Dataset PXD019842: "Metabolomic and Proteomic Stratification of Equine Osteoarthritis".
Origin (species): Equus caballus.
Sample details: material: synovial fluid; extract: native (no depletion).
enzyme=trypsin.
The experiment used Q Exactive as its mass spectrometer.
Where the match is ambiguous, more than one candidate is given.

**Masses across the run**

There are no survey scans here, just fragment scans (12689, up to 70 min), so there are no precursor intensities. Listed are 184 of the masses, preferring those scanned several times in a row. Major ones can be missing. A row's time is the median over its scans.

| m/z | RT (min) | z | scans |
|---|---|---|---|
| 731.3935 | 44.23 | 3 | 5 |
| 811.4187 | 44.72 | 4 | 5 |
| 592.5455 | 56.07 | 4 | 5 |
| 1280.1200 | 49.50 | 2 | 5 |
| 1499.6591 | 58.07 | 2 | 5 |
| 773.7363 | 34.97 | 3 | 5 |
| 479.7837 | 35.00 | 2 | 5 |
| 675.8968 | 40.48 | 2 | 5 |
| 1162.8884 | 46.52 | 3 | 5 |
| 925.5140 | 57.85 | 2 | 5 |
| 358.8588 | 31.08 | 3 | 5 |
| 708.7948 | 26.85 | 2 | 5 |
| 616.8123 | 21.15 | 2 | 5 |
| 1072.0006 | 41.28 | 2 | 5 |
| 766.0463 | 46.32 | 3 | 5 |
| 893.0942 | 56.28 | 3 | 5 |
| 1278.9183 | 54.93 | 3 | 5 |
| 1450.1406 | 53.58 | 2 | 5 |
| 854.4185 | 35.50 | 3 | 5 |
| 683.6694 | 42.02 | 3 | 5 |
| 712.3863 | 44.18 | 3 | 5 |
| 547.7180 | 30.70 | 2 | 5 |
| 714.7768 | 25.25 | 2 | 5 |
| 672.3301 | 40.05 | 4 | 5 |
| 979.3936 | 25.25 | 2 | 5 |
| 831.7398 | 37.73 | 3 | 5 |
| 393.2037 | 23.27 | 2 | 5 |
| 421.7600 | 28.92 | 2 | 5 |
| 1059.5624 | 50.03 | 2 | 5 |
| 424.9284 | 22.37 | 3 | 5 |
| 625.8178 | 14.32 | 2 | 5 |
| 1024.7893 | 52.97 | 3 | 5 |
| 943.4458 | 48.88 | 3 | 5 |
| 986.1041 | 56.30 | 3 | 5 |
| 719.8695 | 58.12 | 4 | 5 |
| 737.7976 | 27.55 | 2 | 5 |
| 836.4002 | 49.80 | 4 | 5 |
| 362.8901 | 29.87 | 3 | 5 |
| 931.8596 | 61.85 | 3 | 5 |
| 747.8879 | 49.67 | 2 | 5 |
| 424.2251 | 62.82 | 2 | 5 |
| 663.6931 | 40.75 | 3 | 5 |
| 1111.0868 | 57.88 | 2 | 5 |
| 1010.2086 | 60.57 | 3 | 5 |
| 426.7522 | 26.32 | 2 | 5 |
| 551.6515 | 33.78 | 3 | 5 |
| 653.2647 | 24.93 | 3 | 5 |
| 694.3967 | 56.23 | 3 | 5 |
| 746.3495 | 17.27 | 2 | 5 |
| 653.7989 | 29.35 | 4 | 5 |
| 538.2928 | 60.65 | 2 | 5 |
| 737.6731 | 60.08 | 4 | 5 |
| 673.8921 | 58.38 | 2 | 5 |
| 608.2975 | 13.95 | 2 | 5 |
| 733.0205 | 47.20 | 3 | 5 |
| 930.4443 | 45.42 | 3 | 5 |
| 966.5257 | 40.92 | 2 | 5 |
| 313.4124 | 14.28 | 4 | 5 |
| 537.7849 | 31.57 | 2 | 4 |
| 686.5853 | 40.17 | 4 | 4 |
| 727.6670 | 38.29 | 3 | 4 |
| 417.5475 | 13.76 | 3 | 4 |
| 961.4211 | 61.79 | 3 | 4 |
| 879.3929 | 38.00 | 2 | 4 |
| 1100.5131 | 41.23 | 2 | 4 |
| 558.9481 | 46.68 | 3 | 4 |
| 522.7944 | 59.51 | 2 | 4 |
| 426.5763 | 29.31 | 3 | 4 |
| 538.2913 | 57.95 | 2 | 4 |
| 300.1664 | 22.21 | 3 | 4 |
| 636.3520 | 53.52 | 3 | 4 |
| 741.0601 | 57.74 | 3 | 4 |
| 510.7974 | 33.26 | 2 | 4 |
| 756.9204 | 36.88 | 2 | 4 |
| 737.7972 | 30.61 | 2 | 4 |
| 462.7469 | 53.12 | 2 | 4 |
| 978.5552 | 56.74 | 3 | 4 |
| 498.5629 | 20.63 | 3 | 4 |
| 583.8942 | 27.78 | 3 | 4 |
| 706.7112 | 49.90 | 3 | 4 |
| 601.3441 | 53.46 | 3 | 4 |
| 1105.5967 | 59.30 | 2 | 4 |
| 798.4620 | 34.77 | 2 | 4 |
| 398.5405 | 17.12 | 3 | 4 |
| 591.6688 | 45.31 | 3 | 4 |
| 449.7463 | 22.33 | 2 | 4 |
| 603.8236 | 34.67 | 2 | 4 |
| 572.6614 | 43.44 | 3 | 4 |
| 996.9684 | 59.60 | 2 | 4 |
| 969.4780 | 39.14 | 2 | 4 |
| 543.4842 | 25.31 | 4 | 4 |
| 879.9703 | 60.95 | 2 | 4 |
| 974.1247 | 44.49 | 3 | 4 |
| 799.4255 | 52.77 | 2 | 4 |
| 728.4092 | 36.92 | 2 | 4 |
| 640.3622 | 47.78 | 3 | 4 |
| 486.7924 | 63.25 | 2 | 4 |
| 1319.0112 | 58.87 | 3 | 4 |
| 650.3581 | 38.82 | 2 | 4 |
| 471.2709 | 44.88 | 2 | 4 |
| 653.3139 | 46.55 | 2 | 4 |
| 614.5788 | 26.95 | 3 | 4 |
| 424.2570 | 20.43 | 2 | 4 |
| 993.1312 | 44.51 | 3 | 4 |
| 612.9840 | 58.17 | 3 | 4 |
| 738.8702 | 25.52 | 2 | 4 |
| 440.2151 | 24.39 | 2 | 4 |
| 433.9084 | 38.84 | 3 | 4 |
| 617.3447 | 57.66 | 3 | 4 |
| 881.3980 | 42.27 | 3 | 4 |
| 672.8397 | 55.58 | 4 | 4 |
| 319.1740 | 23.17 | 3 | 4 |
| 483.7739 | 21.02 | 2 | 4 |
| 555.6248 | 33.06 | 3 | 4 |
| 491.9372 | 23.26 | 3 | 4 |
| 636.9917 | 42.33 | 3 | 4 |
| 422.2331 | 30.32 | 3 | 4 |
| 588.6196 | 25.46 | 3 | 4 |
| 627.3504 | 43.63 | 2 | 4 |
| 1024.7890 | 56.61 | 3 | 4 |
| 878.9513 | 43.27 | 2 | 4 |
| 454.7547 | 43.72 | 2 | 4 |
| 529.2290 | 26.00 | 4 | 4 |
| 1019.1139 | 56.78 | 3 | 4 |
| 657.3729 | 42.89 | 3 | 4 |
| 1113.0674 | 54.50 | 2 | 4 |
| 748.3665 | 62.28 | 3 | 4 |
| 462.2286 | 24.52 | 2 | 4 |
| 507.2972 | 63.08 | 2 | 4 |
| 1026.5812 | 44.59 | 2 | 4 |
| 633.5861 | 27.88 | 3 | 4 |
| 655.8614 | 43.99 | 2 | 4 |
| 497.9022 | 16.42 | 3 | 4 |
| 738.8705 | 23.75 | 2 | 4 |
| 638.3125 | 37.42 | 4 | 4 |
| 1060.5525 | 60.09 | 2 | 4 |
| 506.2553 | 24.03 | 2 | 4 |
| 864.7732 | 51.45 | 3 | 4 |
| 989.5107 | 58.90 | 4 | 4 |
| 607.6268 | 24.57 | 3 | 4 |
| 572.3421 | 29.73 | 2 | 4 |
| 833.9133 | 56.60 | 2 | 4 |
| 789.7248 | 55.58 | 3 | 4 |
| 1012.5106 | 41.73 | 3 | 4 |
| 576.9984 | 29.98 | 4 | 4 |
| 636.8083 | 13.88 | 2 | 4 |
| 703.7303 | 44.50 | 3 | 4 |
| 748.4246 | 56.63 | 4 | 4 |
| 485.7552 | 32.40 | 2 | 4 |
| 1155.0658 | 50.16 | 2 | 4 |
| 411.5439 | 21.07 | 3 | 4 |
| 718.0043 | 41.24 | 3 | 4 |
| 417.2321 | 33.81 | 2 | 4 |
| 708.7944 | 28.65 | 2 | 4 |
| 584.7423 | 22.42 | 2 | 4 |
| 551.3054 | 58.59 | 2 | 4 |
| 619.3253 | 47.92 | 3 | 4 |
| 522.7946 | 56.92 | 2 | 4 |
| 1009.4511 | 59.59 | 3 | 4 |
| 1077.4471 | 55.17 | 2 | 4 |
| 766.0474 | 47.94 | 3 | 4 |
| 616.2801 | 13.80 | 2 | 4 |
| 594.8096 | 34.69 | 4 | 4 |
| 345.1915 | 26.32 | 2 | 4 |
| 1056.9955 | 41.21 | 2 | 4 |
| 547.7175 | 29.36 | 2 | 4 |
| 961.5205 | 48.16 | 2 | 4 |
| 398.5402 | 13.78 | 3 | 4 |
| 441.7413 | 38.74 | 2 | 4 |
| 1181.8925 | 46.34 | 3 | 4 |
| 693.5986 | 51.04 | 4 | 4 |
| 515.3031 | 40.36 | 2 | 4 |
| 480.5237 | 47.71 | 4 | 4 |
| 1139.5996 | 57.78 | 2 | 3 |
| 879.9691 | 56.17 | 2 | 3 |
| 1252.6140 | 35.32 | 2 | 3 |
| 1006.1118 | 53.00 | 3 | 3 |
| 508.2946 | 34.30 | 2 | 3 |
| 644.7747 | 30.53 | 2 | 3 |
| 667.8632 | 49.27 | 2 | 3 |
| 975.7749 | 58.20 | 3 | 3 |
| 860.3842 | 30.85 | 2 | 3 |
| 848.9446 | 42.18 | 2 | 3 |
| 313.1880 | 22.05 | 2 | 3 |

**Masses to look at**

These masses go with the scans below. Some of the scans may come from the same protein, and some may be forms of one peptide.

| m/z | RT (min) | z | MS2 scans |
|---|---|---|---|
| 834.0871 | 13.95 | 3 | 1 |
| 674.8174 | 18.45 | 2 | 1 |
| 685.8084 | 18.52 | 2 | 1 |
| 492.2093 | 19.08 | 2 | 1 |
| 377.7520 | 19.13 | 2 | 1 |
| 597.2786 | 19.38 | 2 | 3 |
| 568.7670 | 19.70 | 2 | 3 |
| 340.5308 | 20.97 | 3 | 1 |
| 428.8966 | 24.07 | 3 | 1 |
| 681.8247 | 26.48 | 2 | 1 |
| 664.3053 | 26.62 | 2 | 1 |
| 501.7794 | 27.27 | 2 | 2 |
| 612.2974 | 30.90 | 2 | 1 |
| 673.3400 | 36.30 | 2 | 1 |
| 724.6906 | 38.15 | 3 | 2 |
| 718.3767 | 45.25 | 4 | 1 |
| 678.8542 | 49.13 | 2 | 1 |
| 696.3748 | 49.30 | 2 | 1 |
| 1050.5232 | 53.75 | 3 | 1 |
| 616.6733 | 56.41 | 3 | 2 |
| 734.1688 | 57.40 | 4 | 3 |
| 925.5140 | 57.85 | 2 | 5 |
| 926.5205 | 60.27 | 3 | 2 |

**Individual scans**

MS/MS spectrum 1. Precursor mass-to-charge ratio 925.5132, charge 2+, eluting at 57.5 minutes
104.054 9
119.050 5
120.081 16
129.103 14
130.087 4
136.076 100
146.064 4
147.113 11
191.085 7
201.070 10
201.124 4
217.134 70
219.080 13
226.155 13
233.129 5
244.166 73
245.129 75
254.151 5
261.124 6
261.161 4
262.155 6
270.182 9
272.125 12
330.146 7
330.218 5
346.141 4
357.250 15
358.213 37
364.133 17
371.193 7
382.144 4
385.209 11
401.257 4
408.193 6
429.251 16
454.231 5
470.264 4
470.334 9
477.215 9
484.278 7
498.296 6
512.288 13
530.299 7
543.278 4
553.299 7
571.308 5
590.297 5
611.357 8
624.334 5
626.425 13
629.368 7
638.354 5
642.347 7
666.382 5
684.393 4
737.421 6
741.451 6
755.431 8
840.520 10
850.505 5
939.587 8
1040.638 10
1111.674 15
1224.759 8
Annotated peaks:
* 147.11 = y1
* 244.17 = y2
* 357.25 = y3
* 470.33 = y4
* 626.43 = y6
* 741.45 = y7
* 840.52 = y8
* 939.59 = y9
* 1040.64 = y10
* 1111.67 = y11
* 1224.76 = y12
* 219.08 = b2
* 382.14 = b3
* 129.10 = y1-H2O
* 130.09 = y1-NH3
* 226.16 = y2-H2O
* 201.07 = b2-H2O
* 364.13 = b3-H2O
* 191.09 = a2
* 201.12 = int(TV)
* 217.13 = int(PF-CO)
* 233.13 = int(YP-CO)
* 245.13 = int(PF)
* 261.12 = int(YP)
* 261.16 = int(FL)
* 270.18 = int(GVL)
* 272.13 = int(VDG)
* 358.21 = int(PFL)
* 371.19 = int(VVDG)
* 385.21 = int(DGVL)
* 408.19 = int(YPF)
* 429.25 = int(PFLA)
* 530.30 = int(PFLAT)
* 629.37 = int(PFLATV)
* 104.05 = immonium M
* 120.08 = immonium F
* 136.08 = immonium Y
Putative peptide: MSYPFLATVVDGVLLPK
Confidence: 99%
Other possibilities: none close
Protein: Carboxylic ester hydrolase (LOC100050685, A0A9L0SFT5)

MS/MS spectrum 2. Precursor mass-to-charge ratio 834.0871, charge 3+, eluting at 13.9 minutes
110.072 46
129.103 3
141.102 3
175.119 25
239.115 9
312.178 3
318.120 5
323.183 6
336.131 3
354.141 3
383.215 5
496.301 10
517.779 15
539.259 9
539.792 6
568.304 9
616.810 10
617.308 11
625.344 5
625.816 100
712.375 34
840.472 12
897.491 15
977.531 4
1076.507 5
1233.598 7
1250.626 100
Annotated peaks: -
Putative peptide: not identified

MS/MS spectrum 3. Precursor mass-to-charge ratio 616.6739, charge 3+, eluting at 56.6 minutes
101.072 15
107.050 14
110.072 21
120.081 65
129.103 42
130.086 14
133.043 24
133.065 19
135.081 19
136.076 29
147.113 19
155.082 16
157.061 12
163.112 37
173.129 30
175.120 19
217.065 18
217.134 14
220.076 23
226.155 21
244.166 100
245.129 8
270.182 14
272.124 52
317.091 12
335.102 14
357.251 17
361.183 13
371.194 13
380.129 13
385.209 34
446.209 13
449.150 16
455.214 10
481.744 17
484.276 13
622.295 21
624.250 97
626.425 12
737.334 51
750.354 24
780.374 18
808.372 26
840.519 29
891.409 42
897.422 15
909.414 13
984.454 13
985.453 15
Against scan 1, the neutral mass is about 2.01 Da lighter. Recurring here: scan 1's y1, y2, y3, y6 and y8. Shifted by that mass: scan 1's b2 to 217.07, b3 to 380.13.
Annotated peaks:
* 147.11 = y1
* 244.17 = y2
* 357.25 = y3
* 626.43 = y6
* 840.52 = y8
* 217.07 = b2
* 380.13 = b3
* 624.25 = b5
* 737.33 = b6
* 808.37 = b7
* 909.41 = b8
* 129.10 = y1-H2O
* 130.09 = y1-NH3
* 226.16 = y2-H2O
* 891.41 = b8-H2O
* 780.37 = a7
* 217.13 = int(PF-CO)
* 245.13 = int(PF)
* 270.18 = int(GVL)
* 272.12 = int(VDG)
* 371.19 = int(VVDG)
* 385.21 = int(DGVL)
* 120.08 = immonium F
* 136.08 = immonium Y
Putative peptide: M(+15.99)S(-18.01)YPFLATVVDGVLLPK
Confidence: 85%
Other possibilities: something else 15%
Protein: Carboxylic ester hydrolase (LOC100050685, A0A9L0SFT5)

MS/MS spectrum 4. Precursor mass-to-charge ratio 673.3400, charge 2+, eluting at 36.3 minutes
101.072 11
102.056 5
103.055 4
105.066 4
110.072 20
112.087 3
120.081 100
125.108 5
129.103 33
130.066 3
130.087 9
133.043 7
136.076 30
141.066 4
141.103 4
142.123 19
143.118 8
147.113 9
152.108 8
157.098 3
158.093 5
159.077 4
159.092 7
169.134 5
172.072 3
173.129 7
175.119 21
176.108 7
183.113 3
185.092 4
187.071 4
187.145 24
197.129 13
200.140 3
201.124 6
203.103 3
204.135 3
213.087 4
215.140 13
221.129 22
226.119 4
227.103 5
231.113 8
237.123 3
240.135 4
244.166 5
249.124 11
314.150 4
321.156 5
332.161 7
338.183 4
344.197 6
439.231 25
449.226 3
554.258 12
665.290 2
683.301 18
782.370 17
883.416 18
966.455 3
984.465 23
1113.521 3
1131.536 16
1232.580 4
Annotated peaks:
* 175.12 = y1
* 338.18 = y2
* 439.23 = y3
* 554.26 = y4
* 683.30 = y5
* 782.37 = y6
* 883.42 = y7
* 984.47 = y8
* 1131.54 = y9
* 1232.58 = y10
* 215.14 = b2
* 158.09 = y1-NH3
* 321.16 = y2-NH3
* 665.29 = y5-H2O
* 966.46 = y8-H2O
* 1113.52 = y9-H2O
* 197.13 = b2-H2O
* 344.20 = b3-H2O
* 187.15 = a2
* 173.13 = int(TV-CO)
* 183.11 = int(TV-H2O)
* 185.09 = int(TT-H2O)
* 201.12 = int(TV)
* 203.10 = int(TT)
* 221.13 = int(TF-CO)
* 231.11 = int(TF-H2O)
* 249.12 = int(TF)
* 102.06 = immonium E
* 112.09 = immonium R-NH3
* 120.08 = immonium F
* 136.08 = immonium Y
Putative peptide: LTFTTVEDTYR
Confidence: 99%
Other possibilities: none close
Protein: Macrophage colony-stimulating factor 1 receptor (CSF1R, A0A9L0S2G1)

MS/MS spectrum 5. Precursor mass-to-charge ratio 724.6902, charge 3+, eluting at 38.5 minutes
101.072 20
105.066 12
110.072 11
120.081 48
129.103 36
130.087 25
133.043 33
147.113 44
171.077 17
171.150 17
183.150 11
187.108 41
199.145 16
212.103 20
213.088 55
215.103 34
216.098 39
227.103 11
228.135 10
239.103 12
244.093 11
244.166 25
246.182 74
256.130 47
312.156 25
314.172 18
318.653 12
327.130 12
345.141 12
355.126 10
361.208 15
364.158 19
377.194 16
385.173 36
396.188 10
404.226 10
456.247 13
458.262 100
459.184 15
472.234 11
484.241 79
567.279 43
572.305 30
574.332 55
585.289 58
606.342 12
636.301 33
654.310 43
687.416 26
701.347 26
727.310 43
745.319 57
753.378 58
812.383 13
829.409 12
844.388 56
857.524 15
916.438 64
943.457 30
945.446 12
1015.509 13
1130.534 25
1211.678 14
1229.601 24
Annotated peaks:
* 147.11 = y1
* 246.18 = y2
* 361.21 = y3
* 458.26 = y4
* 572.31 = y5
* 701.35 = y6
* 829.41 = y7
* 916.44 = y8
* 1015.51 = y9
* 1130.53 = y10
* 1229.60 = y11
* 256.13 = b2
* 385.17 = b3
* 484.24 = b4
* 585.29 = b5
* 745.32 = b6
* 844.39 = b7
* 943.46 = b8
* 129.10 = y1-H2O
* 130.09 = y1-NH3
* 812.38 = y7-NH3
* 567.28 = b5-H2O
* 727.31 = b6-H2O
* 228.14 = a2
* 456.25 = a4
* 171.15 = int(VV-CO)
* 187.11 = int(VS)
* 199.15 = int(VV)
* 212.10 = int(NP)
* 213.09 = int(PD)
* 215.10 = int(VD)
* 216.10 = int(SQ)
* 227.10 = int(PE)
* 244.09 = int(EN)
* 312.16 = int(PDV)
* 314.17 = int(VVD)
* 327.13 = int(NPD)
* 345.14 = int(SQE)
* 459.18 = int(SQEN)
* 101.07 = immonium Q
* 133.04 = immonium C(cam)
Putative peptide: (+57.02)-TPEVTC(+57.02)VVVDVSQENPDVK
Confidence: 75%
Other possibilities: something else 25%
Protein: Immunoglobulin heavy constant mu (IGHM, A0A3Q2I9S7), if the peptide is right

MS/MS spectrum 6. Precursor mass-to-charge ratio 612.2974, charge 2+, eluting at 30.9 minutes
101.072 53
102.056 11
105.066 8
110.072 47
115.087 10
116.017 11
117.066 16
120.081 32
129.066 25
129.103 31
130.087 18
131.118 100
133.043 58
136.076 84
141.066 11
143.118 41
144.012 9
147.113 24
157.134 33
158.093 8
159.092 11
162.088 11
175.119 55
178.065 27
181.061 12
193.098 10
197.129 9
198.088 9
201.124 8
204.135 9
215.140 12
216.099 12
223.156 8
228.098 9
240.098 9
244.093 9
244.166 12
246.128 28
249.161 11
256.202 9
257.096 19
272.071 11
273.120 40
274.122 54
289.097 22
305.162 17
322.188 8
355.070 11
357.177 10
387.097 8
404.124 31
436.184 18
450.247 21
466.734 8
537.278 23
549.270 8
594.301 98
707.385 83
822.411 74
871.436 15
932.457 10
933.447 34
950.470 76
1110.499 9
Annotated peaks:
* 175.12 = y1
* 322.19 = y2
* 450.25 = y4
* 537.28 = y5
* 594.30 = y6
* 707.39 = y7
* 822.41 = y8
* 950.47 = y9
* 1110.50 = y10
* 274.12 = b2
* 158.09 = y1-NH3
* 305.16 = y2-NH3
* 932.46 = y9-H2O
* 933.45 = y9-NH3
* 466.73 = y9-H2O++
* 246.13 = a2
* 198.09 = int(SGA-H2O)
* 216.10 = int(SGA)
* 273.12 = int(GSGA)
* 357.18 = int(QDL)
* 404.12 = int(C(+57.02)QD)
* 101.07 = immonium Q
* 120.08 = immonium F
* 133.04 = immonium C(cam)
Putative peptide: LC(+57.02)QDLGSGAFR
Confidence: 99%
Other possibilities: none close
Protein: Serpin family F member 2 (SERPINF2, A0A9L0TER8)

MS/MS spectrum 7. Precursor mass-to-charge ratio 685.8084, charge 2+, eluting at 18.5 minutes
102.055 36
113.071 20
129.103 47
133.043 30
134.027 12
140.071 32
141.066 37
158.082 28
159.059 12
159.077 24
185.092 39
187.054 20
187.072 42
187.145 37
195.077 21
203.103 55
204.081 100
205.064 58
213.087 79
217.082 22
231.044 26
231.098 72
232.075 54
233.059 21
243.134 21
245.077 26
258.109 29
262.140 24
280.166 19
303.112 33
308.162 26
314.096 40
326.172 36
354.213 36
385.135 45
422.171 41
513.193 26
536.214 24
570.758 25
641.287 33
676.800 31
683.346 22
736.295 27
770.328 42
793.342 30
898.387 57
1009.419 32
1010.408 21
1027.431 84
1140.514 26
Annotated peaks:
* 314.10 = y3
* 385.14 = y4
* 513.19 = y5
* 641.29 = y6
* 770.33 = y7
* 898.39 = y8
* 1027.43 = y9
* 1140.51 = y10
* 570.76 = y10++
* 231.10 = b2
* 1009.42 = y9-H2O
* 1010.41 = y9-NH3
* 213.09 = b2-H2O
* 326.17 = b3-H2O
* 102.06 = a1
* 203.10 = a2
* 676.80 = parent-H2O++
* 243.13 = int(IE)
* 258.11 = int(EQ)
Putative peptide: ETIEQEKQAGES plus a sodium ion in place of a proton (+21.982 Da), site not determined
Confidence: 90%
Other possibilities: none close
Protein: Thymosin beta-4 (TMSB4, P62327)

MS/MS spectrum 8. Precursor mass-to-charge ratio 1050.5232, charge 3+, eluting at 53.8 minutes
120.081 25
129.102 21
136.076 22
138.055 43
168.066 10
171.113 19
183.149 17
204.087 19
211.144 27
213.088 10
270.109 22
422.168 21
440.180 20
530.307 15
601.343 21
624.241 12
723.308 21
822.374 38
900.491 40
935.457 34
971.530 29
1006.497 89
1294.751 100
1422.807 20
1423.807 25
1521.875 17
Annotated peaks: -
Putative peptide: no reliable match

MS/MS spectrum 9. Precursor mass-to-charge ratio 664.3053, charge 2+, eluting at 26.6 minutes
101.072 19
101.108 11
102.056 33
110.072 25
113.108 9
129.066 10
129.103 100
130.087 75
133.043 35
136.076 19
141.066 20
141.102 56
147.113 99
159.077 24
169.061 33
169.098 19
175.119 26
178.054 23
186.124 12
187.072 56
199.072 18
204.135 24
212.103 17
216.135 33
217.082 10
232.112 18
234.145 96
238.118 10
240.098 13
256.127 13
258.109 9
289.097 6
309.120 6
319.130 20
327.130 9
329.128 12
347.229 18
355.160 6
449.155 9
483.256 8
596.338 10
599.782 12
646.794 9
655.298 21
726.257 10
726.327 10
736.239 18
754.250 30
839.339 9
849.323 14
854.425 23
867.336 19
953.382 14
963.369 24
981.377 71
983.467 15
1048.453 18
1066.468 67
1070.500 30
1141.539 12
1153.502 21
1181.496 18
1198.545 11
Annotated peaks:
* 147.11 = y1
* 234.15 = y2
* 347.23 = y3
* 854.43 = y7
* 983.47 = y8
* 1070.50 = y9
* 1141.54 = y10
* 599.78 = y11++
* 187.07 = b2
* 258.11 = b3
* 754.25 = b7
* 867.34 = b8
* 981.38 = b9
* 1181.50 = b11
* 129.10 = y1-H2O
* 130.09 = y1-NH3
* 216.14 = y2-H2O
* 169.06 = b2-H2O
* 240.10 = b3-H2O
* 327.13 = b4-H2O
* 736.24 = b7-H2O
* 849.32 = b8-H2O
* 963.37 = b9-H2O
* 102.06 = a1
* 159.08 = a2
* 726.26 = a7
* 839.34 = a8
* 953.38 = a9
* 1153.50 = a11
* 655.30 = parent-H2O++
* 101.07 = int(GA-CO)
* 129.07 = int(GA)
* 199.07 = int(SE-H2O)
* 217.08 = int(SE)
* 101.11 = immonium K
Putative peptide: EGASEEEINLSK and a sodium ion in place of a proton (+21.982 Da), position not fixed by the fragments
Confidence: 90%
Other possibilities: none close
Protein: Carboxylic ester hydrolase (LOC100050685, A0A9L0SFT5)

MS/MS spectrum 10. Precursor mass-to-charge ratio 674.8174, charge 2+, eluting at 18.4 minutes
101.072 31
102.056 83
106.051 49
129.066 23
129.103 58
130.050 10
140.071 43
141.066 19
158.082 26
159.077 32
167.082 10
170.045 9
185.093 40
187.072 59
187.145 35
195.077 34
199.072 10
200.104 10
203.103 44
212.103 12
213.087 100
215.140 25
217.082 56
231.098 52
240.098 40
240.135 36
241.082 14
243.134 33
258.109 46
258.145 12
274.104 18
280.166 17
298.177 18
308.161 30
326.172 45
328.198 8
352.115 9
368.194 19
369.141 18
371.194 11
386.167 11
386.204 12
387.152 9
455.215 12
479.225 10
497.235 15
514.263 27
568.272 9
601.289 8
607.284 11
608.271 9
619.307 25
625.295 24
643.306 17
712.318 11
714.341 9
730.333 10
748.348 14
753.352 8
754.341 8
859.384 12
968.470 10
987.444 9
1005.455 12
Against scan 7, this peptide measures about 21.98 Da lighter. Shared peaks include scan 7's b2. Shifted by that mass: that scan's y6 to 619.31, y7 to 748.35, y9 to 1005.46.
Annotated peaks:
* 106.05 = y1
* 619.31 = y6
* 748.35 = y7
* 1005.46 = y9
* 231.10 = b2
* 601.29 = b5
* 730.33 = b6
* 217.08 = y2-H2O
* 274.10 = y3-H2O
* 859.38 = y8-NH3
* 987.44 = y9-H2O
* 213.09 = b2-H2O
* 326.17 = b3-H2O
* 455.22 = b4-H2O
* 712.32 = b6-H2O
* 968.47 = b8-H2O
* 102.06 = a1
* 203.10 = a2
* 240.10 = int(AGE-H2O)
* 258.11 = int(AGE)
* 328.20 = int(KQA)
* 368.19 = int(QEK-H2O)
* 369.14 = int(EQE-H2O)
* 371.19 = int(IEQ)
* 386.17 = int(QAGE)
* 386.20 = int(QEK)
* 387.15 = int(EQE)
* 514.26 = int(QEKQ)
* 101.07 = immonium Q
Putative peptide: ETIEQEKQAGES
Confidence: 90%
Other possibilities: none close
Protein: Thymosin beta-4 (TMSB4, P62327)

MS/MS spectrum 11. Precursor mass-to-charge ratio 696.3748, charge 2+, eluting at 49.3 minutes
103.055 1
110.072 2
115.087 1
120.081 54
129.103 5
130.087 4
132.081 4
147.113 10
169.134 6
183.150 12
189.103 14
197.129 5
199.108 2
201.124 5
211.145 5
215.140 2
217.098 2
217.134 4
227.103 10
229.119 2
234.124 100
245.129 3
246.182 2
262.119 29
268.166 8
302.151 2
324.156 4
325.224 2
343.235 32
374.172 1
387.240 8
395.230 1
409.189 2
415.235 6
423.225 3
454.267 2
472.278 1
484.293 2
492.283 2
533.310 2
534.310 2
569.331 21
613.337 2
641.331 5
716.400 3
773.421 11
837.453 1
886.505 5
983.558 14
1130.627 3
Annotated peaks:
* 147.11 = y1
* 246.18 = y2
* 343.24 = y3
* 472.28 = y4
* 569.33 = y5
* 716.40 = y6
* 773.42 = y7
* 886.51 = y8
* 983.56 = y9
* 492.28 = y9++
* 1130.63 = y10
* 262.12 = b2
* 409.19 = b3
* 129.10 = y1-H2O
* 130.09 = y1-NH3
* 325.22 = y3-H2O
* 454.27 = y4-H2O
* 234.12 = a2
* 169.13 = int(PV-CO)
* 183.15 = int(PL-CO)
* 197.13 = int(PV)
* 199.11 = int(PE-CO)
* 211.15 = int(PL)
* 217.13 = int(FP-CO)
* 227.10 = int(PE)
* 245.13 = int(FP)
* 268.17 = int(PLG)
* 302.15 = int(GFP)
* 324.16 = int(PEP)
* 374.17 = int(FPE)
* 415.24 = int(FPLG)
* 423.23 = int(PEPV)
* 641.33 = int(PLGFPE)
* 120.08 = immonium F
Putative peptide: (+57.02)-GFFPLGFPEPVK
Confidence: 70%
Other possibilities: something else 30%
Protein: Ig-like domain-containing protein (H9GZV1), if the peptide is right

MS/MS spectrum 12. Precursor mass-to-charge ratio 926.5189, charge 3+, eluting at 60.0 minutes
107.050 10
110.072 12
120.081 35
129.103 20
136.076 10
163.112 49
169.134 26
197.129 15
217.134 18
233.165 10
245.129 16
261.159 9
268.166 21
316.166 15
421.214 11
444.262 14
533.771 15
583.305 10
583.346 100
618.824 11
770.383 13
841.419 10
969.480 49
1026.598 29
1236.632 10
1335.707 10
Annotated peaks:
* 583.35 = y6
* 1026.60 = y10
* 770.38 = b7
* 841.42 = b8
* 421.21 = b8++
* 969.48 = b9
* 533.77 = b10++
* 583.31 = b11++
* 1236.63 = b12
* 618.82 = b12++
* 1335.71 = b13
* 169.13 = int(PV-CO)
* 197.13 = int(PV)
* 217.13 = int(PF-CO)
* 233.17 = int(FL-CO)
* 245.13 = int(PF)
* 261.16 = int(FL)
* 268.17 = int(PVA)
* 316.17 = int(PFA)
* 444.26 = int(PFAK)
* 110.07 = immonium H
* 120.08 = immonium F
Putative peptide: HVSLEGFAQPVAVFLGVPFAKPPLGSL
Confidence: 90%
Other possibilities: none close
Protein: Carboxylic ester hydrolase (LOC106782960, A0A9L0RRU9)

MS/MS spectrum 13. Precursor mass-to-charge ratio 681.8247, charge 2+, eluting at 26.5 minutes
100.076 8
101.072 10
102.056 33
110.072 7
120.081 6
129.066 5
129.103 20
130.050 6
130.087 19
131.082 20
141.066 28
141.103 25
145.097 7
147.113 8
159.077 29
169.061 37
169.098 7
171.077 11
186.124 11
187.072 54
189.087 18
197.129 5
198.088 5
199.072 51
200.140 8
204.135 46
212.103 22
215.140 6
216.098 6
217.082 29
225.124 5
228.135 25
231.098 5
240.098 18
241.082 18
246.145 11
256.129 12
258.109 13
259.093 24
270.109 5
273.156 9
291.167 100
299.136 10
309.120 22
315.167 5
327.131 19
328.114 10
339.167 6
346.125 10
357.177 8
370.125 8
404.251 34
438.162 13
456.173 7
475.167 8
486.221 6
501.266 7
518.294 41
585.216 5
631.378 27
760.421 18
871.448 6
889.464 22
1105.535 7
Annotated peaks: -
Putative peptide: unknown

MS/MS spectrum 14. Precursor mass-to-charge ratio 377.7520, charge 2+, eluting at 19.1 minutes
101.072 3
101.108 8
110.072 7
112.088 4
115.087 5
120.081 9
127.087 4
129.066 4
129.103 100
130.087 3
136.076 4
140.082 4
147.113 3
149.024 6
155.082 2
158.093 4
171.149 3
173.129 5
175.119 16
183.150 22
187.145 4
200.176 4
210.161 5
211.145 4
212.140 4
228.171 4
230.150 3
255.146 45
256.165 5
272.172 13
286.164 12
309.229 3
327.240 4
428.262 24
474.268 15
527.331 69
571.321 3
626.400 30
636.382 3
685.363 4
Annotated peaks:
* 175.12 = y1
* 272.17 = y2
* 527.33 = y5
* 626.40 = y6
* 228.17 = b2
* 158.09 = y1-NH3
* 255.15 = y2-NH3
* 210.16 = b2-H2O
* 211.15 = b2-NH3
* 101.11 = a1
* 200.18 = a2
* 256.17 = int(AAL)
* 112.09 = immonium R-NH3
Putative peptide: KVAALPR
Confidence: 95%
Other possibilities: none close
Protein: Ubiquitin-like modifier-activating enzyme 5 (UBA5, A0A5F5Q3Z6)

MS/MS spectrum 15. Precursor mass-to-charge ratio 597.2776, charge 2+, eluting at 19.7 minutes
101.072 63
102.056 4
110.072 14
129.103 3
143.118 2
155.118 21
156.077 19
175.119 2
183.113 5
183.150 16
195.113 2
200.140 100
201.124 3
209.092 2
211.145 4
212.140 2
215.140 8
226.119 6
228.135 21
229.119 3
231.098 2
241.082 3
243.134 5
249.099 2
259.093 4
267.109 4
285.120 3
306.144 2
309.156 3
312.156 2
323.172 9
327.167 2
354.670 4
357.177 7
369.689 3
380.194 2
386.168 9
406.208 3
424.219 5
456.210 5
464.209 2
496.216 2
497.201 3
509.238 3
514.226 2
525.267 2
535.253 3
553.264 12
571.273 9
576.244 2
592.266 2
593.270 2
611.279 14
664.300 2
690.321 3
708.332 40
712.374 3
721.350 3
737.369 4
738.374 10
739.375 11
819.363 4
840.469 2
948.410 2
Annotated peaks:
* 156.08 = y1
* 285.12 = y2
* 386.17 = y3
* 514.23 = y4
* 611.28 = y5
* 306.14 = y5++
* 708.33 = y6
* 354.67 = y6++
* 228.14 = b2
* 357.18 = b3
* 267.11 = y2-H2O
* 496.22 = y4-H2O
* 497.20 = y4-NH3
* 593.27 = y5-H2O
* 690.32 = y6-H2O
* 819.36 = y7-H2O
* 948.41 = y8-H2O
* 101.07 = a1
* 200.14 = a2
* 195.11 = int(PP)
* 201.12 = int(VE-CO)
* 226.12 = int(PQ)
* 229.12 = int(VE)
* 231.10 = int(TE)
* 241.08 = int(EE-H2O)
* 259.09 = int(EE)
* 309.16 = int(PQT-H2O)
* 323.17 = int(PPQ)
* 327.17 = int(PQT)
* 424.22 = int(PPQT)
* 456.21 = int(PQTE)
* 553.26 = int(PPQTE)
* 102.06 = immonium E
* 110.07 = immonium H
Putative peptide: (+57.02)-AVEEPPQTEH
Confidence: 75%
Other possibilities: something else 25%
Protein: Carboxylic ester hydrolase (LOC100050685, A0A9L0SFT5), if the peptide is right

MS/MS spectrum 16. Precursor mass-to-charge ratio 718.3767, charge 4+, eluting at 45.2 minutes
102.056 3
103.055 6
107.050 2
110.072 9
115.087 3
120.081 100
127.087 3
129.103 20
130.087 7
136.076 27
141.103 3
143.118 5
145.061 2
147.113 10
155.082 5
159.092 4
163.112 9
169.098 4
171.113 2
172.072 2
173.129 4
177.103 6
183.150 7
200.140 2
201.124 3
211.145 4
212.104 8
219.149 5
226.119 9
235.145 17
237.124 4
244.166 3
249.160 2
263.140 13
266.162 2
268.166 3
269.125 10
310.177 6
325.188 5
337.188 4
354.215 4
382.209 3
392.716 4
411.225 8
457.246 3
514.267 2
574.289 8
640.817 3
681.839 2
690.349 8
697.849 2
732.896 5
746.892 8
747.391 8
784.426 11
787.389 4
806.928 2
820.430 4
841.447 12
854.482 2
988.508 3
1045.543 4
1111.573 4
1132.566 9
Annotated peaks:
* 147.11 = y1
* 310.18 = y2
* 411.23 = y3
* 574.29 = y4
* 784.43 = y6
* 392.72 = y6++
* 841.45 = y7
* 988.51 = y8
* 1045.54 = y9
* 1132.57 = y10
* 263.14 = b6+++
* 1111.57 = b9
* 690.35 = b12++
* 746.89 = b13++
* 820.43 = b14++
* 129.10 = y1-H2O
* 130.09 = y1-NH3
* 514.27 = y9-H2O++
* 681.84 = b12-NH3++
* 127.09 = int(GP-CO)
* 143.12 = int(GI-CO)
* 145.06 = int(SG)
* 155.08 = int(GP)
* 171.11 = int(GI)
* 172.07 = int(NG)
* 183.15 = int(PL-CO)
* 211.15 = int(PL)
* 212.10 = int(PN)
* 226.12 = int(PQ)
* 266.16 = int(HK)
* 268.17 = int(GPL)
* 269.13 = int(PNG)
* 325.19 = int(PQV)
* 354.22 = int(KPQ)
* 382.21 = int(PNGI)
* 110.07 = immonium H
* 120.08 = immonium F
* 136.08 = immonium Y
* 747.39 = b13++ 13C
Putative peptide: (+26.02)-HVVC(+57.02)HKPQVPNGIFVSGFGPLYTYK
Confidence: 85%
Other possibilities: something else 15%
Protein: Complement component 4 binding protein alpha (C4BPA, A0A3Q2HVB6)

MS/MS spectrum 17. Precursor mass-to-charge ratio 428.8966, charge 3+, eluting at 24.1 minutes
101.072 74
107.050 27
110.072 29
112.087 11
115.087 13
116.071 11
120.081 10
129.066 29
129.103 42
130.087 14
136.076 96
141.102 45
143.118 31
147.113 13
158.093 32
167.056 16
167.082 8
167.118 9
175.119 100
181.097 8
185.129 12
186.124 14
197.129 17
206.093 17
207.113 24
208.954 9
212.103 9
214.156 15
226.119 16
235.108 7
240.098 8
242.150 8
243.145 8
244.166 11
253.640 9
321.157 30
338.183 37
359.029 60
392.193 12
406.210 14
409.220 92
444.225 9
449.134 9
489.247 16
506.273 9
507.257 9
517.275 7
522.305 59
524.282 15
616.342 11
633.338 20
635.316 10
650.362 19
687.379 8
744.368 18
Annotated peaks:
* 175.12 = y1
* 338.18 = y2
* 409.22 = y3
* 522.31 = y4
* 650.36 = y5
* 186.12 = b1
* 243.15 = b2
* 406.21 = b3
* 507.26 = b4
* 635.32 = b5
* 158.09 = y1-NH3
* 321.16 = y2-NH3
* 392.19 = y3-NH3
* 633.34 = y5-NH3
* 226.12 = b2-NH3
* 489.25 = b4-H2O
* 185.13 = int(LA)
* 207.11 = int(AY-CO)
* 214.16 = int(QL-CO)
* 235.11 = int(AY)
* 242.15 = int(QL)
* 101.07 = immonium Q
* 112.09 = immonium R-NH3
* 136.08 = immonium Y
Putative peptide: (+57.02)-KGYTQQLAYR
Confidence: 80%
Other possibilities: K(+57.02)GYTQQLAYR 10%; something else 10%
The peaks do not settle the modification site.
Protein: Complement C3 (C3, A0A9L0RG95)

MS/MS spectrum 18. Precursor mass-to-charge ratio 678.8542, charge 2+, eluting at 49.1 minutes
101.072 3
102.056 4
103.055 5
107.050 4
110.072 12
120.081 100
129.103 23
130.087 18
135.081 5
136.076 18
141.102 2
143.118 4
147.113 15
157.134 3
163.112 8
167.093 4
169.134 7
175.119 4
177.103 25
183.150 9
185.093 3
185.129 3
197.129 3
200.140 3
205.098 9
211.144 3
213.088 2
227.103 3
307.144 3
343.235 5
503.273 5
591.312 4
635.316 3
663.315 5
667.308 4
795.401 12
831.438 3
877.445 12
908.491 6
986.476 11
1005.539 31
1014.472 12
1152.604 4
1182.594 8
Annotated peaks:
* 147.11 = y1
* 343.24 = y3
* 591.31 = y5
* 795.40 = y7
* 908.49 = y8
* 1005.54 = y9
* 503.27 = y9++
* 1152.60 = y10
* 205.10 = b2
* 1014.47 = b9
* 129.10 = y1-H2O
* 130.09 = y1-NH3
* 177.10 = a2
* 986.48 = a9
* 169.13 = int(PV-CO)
* 183.15 = int(PL-CO)
* 197.13 = int(PV)
* 211.14 = int(PL)
* 663.32 = int(PLGFPE(+21.98))
* 120.08 = immonium F
Putative peptide: GFFPLGFPEPVK, carrying a sodium ion in place of a proton (+21.982 Da) at an undetermined site
Confidence: 90%
Other possibilities: none close
Protein: Ig-like domain-containing protein (H9GZV1)

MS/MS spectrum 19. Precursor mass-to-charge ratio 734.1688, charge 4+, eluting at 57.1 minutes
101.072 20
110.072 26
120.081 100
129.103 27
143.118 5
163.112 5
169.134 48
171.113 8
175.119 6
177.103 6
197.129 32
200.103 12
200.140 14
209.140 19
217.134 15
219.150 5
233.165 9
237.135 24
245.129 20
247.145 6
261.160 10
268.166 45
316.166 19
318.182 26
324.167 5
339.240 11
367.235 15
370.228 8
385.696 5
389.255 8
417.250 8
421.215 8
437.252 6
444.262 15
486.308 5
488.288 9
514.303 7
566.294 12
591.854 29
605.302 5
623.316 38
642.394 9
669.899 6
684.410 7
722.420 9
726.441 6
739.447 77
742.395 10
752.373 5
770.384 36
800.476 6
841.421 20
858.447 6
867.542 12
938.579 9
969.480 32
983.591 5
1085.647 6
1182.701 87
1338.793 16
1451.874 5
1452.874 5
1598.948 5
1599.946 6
Relative to scan 12, this peptide measures about 156.11 Da heavier. The peaks in common include scan 12's b7, b8, b8++ and b9. Shifted by that mass: scan 12's y6 to 739.45 (y7 here), y10 to 1182.70 (y11 here).
Annotated peaks:
* 175.12 = y1
* 642.39 = y6
* 739.45 = y7
* 370.23 = y7++
* 867.54 = y8
* 938.58 = y9
* 1085.65 = y10
* 1182.70 = y11
* 591.85 = y11++
* 1338.79 = y13
* 669.90 = y13++
* 1451.87 = y14
* 726.44 = y14++
* 1598.95 = y15
* 237.14 = b2
* 324.17 = b3
* 437.25 = b4
* 566.29 = b5
* 623.32 = b6
* 770.38 = b7
* 385.70 = b7++
* 841.42 = b8
* 421.22 = b8++
* 969.48 = b9
* 722.42 = y7-NH3
* 605.30 = b6-H2O
* 752.37 = b7-H2O
* 209.14 = a2
* 742.40 = a7
* 143.12 = int(VA-CO)
* 169.13 = int(PV-CO)
* 171.11 = int(VA)
* 197.13 = int(PV)
* 200.10 = int(AQ)
* 200.14 = int(AK)
* 217.13 = int(PF-CO)
* 219.15 = int(VF-CO)
* 233.17 = int(FL-CO)
* 245.13 = int(PF)
* 247.15 = int(VF)
* 261.16 = int(FL)
* 268.17 = int(PVA)
* 316.17 = int(PFA)
* 318.18 = int(AVF)
* 367.24 = int(PVAV)
* 417.25 = int(VAVF)
* 444.26 = int(PFAK)
* 514.30 = int(PVAVF)
* 101.07 = immonium Q
* 110.07 = immonium H
* 120.08 = immonium F
* 1452.87 = y14 13C
* 1599.95 = y15 13C
Putative peptide: HVSLEGFAQPVAVFLGVPFAKPPLGSLR
Confidence: 99%
Other possibilities: none close
Protein: Carboxylic ester hydrolase (LOC106782960, A0A9L0RRU9)

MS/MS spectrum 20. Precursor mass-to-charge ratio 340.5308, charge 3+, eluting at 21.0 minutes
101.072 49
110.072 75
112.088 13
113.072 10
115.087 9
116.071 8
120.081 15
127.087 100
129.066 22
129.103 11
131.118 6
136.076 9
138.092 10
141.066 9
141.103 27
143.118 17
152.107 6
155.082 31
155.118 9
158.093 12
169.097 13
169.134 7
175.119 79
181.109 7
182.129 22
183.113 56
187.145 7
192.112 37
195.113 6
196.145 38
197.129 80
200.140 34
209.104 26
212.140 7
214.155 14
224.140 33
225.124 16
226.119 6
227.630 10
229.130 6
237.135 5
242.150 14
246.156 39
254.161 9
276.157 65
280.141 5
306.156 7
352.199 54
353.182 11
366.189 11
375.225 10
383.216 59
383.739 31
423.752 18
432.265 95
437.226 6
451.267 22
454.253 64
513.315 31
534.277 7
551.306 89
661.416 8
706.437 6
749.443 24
Annotated peaks:
* 175.12 = y1
* 246.16 = y2
* 383.22 = y3
* 192.11 = y3++
* 454.25 = y4
* 227.63 = y4++
* 551.31 = y5
* 276.16 = y5++
* 242.15 = b2
* 158.09 = y1-NH3
* 229.13 = y2-NH3
* 366.19 = y3-NH3
* 437.23 = y4-NH3
* 534.28 = y5-NH3
* 224.14 = b2-H2O
* 225.12 = b2-NH3
* 352.20 = b3-H2O
* 353.18 = b3-NH3
* 451.27 = b4-H2O
* 101.07 = a1
* 214.16 = a2
* 141.10 = int(PA-CO)
* 169.10 = int(PA)
* 169.13 = int(VP-CO)
* 181.11 = int(AH-CO)
* 197.13 = int(VP)
* 209.10 = int(AH)
* 280.14 = int(AHA)
* 306.16 = int(PAH)
* 110.07 = immonium H
* 112.09 = immonium R-NH3
Putative peptide: QLQVPAHAR
Confidence: 99%
Other possibilities: none close
Protein: Complement factor B (CFB, A0A3Q2IDD2)

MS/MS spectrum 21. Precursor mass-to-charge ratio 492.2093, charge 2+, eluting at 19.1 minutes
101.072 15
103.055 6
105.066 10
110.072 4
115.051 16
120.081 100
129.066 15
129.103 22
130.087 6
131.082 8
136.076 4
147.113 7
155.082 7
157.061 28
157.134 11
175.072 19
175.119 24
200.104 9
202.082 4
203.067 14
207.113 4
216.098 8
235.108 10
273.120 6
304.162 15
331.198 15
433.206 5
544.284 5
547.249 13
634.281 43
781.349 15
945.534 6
Annotated peaks:
* 175.12 = y1
* 304.16 = y2
* 433.21 = y3
* 547.25 = y4
* 634.28 = y5
* 781.35 = y6
* 203.07 = b2
* 175.07 = a2
* 202.08 = int(SN)
* 207.11 = int(FS-CO)
* 235.11 = int(FS)
* 120.08 = immonium F
Putative peptide: SDFSNEER
Confidence: 99%
Other possibilities: none close
Protein: Complement C1s subcomponent (C1S, A0A9L0SXE9)

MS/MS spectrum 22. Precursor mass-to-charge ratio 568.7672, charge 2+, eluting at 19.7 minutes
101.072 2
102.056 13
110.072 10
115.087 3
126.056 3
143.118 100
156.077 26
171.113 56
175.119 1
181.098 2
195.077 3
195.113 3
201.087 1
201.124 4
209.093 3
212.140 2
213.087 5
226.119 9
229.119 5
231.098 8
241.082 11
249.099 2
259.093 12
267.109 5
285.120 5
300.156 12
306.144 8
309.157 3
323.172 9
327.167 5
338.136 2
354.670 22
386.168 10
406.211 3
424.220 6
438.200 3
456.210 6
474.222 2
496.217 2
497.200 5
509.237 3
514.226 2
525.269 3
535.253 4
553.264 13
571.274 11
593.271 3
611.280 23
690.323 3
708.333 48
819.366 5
Annotated peaks:
* 156.08 = y1
* 285.12 = y2
* 386.17 = y3
* 514.23 = y4
* 611.28 = y5
* 306.14 = y5++
* 708.33 = y6
* 354.67 = y6++
* 171.11 = b2
* 300.16 = b3
* 267.11 = y2-H2O
* 496.22 = y4-H2O
* 497.20 = y4-NH3
* 593.27 = y5-H2O
* 690.32 = y6-H2O
* 819.37 = y7-H2O
* 143.12 = a2
* 195.11 = int(PP)
* 201.12 = int(VE-CO)
* 213.09 = int(TE-H2O)
* 226.12 = int(PQ)
* 229.12 = int(VE)
* 231.10 = int(TE)
* 241.08 = int(EE-H2O)
* 259.09 = int(EE)
* 309.16 = int(PQT-H2O)
* 323.17 = int(PPQ)
* 327.17 = int(PQT)
* 424.22 = int(PPQT)
* 456.21 = int(PQTE)
* 553.26 = int(PPQTE)
* 101.07 = immonium Q
* 102.06 = immonium E
* 110.07 = immonium H
Putative peptide: AVEEPPQTEH
Confidence: 99%
Other possibilities: none close
Protein: Carboxylic ester hydrolase (LOC100050685, A0A9L0SFT5)

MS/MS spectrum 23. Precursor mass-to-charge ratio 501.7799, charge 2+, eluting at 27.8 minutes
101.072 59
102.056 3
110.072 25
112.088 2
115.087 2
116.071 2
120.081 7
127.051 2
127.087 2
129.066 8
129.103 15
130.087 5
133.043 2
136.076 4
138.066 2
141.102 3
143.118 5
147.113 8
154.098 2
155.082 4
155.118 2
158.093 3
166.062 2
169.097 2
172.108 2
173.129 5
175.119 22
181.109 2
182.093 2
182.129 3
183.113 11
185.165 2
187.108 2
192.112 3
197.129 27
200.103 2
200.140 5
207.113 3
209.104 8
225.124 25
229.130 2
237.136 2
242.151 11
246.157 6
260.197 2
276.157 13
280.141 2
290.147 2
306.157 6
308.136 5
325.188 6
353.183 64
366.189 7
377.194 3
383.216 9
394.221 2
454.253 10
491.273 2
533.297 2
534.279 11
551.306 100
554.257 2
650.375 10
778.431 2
Against scan 20, this peptide measures about 17.03 Da lighter. The peaks in common include that scan's y1, y2, y3, y4, y5 and y5++. Shifted by that mass: scan 20's b2 to 225.12.
Annotated peaks:
* 175.12 = y1
* 246.16 = y2
* 383.22 = y3
* 454.25 = y4
* 551.31 = y5
* 276.16 = y5++
* 650.38 = y6
* 778.43 = y7
* 225.12 = b2
* 353.18 = b3
* 158.09 = y1-NH3
* 229.13 = y2-NH3
* 366.19 = y3-NH3
* 534.28 = y5-NH3
* 207.11 = b2-H2O
* 197.13 = a2
* 325.19 = a3
* 141.10 = int(PA-CO)
* 169.10 = int(PA)
* 181.11 = int(AH-CO)
* 209.10 = int(AH)
* 242.15 = int(LQ)
* 280.14 = int(AHA)
* 306.16 = int(PAH)
* 377.19 = int(PAHA)
* 101.07 = immonium Q
* 110.07 = immonium H
* 112.09 = immonium R-NH3
Putative peptide: (-17.03)-QLQVPAHAR
Confidence: 99%
Other possibilities: none close
Protein: Complement factor B (CFB, A0A3Q2IDD2)

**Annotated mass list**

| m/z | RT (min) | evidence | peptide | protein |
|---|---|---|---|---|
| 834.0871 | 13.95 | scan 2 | not assigned | - |
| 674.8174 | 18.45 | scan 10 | ETIEQEKQAGES | TMSB4 |
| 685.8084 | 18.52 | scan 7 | ETIEQEKQAGES + a sodium ion in place of a proton (+21.982 Da) (site open) | TMSB4 |
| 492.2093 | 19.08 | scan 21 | SDFSNEER | C1S |
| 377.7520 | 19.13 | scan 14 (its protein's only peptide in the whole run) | KVAALPR | UBA5 (rests on one peptide) |
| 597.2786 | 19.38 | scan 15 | (+57.02)-AVEEPPQTEH (uncertain) | Carboxylic ester hydrolase (A0A9L0SFT5), if the peptide is right |
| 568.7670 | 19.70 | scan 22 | AVEEPPQTEH | Carboxylic ester hydrolase (A0A9L0SFT5) |
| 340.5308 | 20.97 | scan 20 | QLQVPAHAR | CFB |
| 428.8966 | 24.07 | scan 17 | (+57.02)-KGYTQQLAYR (site uncertain) | Complement C3 (A0A9L0RG95) |
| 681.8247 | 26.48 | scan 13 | not assigned | - |
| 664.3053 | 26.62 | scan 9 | EGASEEEINLSK + a sodium ion in place of a proton (+21.982 Da) (site open) | Carboxylic ester hydrolase (A0A9L0SFT5) |
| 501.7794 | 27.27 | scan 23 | (-17.03)-QLQVPAHAR | CFB |
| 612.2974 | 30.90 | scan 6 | LC(+57.02)QDLGSGAFR | SERPINF2 |
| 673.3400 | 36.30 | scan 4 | LTFTTVEDTYR | CSF1R |
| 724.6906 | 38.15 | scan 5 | (+57.02)-TPEVTC(+57.02)VVVDVSQENPDVK (uncertain) | IGHM, if the peptide is right |
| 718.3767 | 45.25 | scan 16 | (+26.02)-HVVC(+57.02)HKPQVPNGIFVSGFGPLYTYK | C4BPA |
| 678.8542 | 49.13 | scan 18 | GFFPLGFPEPVK plus a sodium ion in place of a proton (+21.982 Da), site not determined | Ig-like domain-containing protein (H9GZV1) |
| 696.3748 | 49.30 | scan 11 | (+57.02)-GFFPLGFPEPVK (uncertain) | Ig-like domain-containing protein (H9GZV1), if the peptide is right |
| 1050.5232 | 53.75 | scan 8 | not assigned | - |
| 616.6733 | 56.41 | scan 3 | M(+15.99)S(-18.01)YPFLATVVDGVLLPK | Carboxylic ester hydrolase (A0A9L0SFT5) |
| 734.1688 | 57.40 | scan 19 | HVSLEGFAQPVAVFLGVPFAKPPLGSLR | Carboxylic ester hydrolase (A0A9L0RRU9) |
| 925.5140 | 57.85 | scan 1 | MSYPFLATVVDGVLLPK | Carboxylic ester hydrolase (A0A9L0SFT5) |
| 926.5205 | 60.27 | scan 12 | HVSLEGFAQPVAVFLGVPFAKPPLGSL | Carboxylic ester hydrolase (A0A9L0RRU9) |

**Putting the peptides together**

- Scans 1, 3, 9 and 22: 3 peptides of Carboxylic ester hydrolase (LOC100050685, A0A9L0SFT5). These scans cover residues 301-317, 469-480 and 541-550 of its 550 residues. Scan 15 may belong here too.
- Scans 12 and 19: 2 peptides of Carboxylic ester hydrolase (LOC106782960, A0A9L0RRU9). These scans cover residues 37-64 of its 564 residues.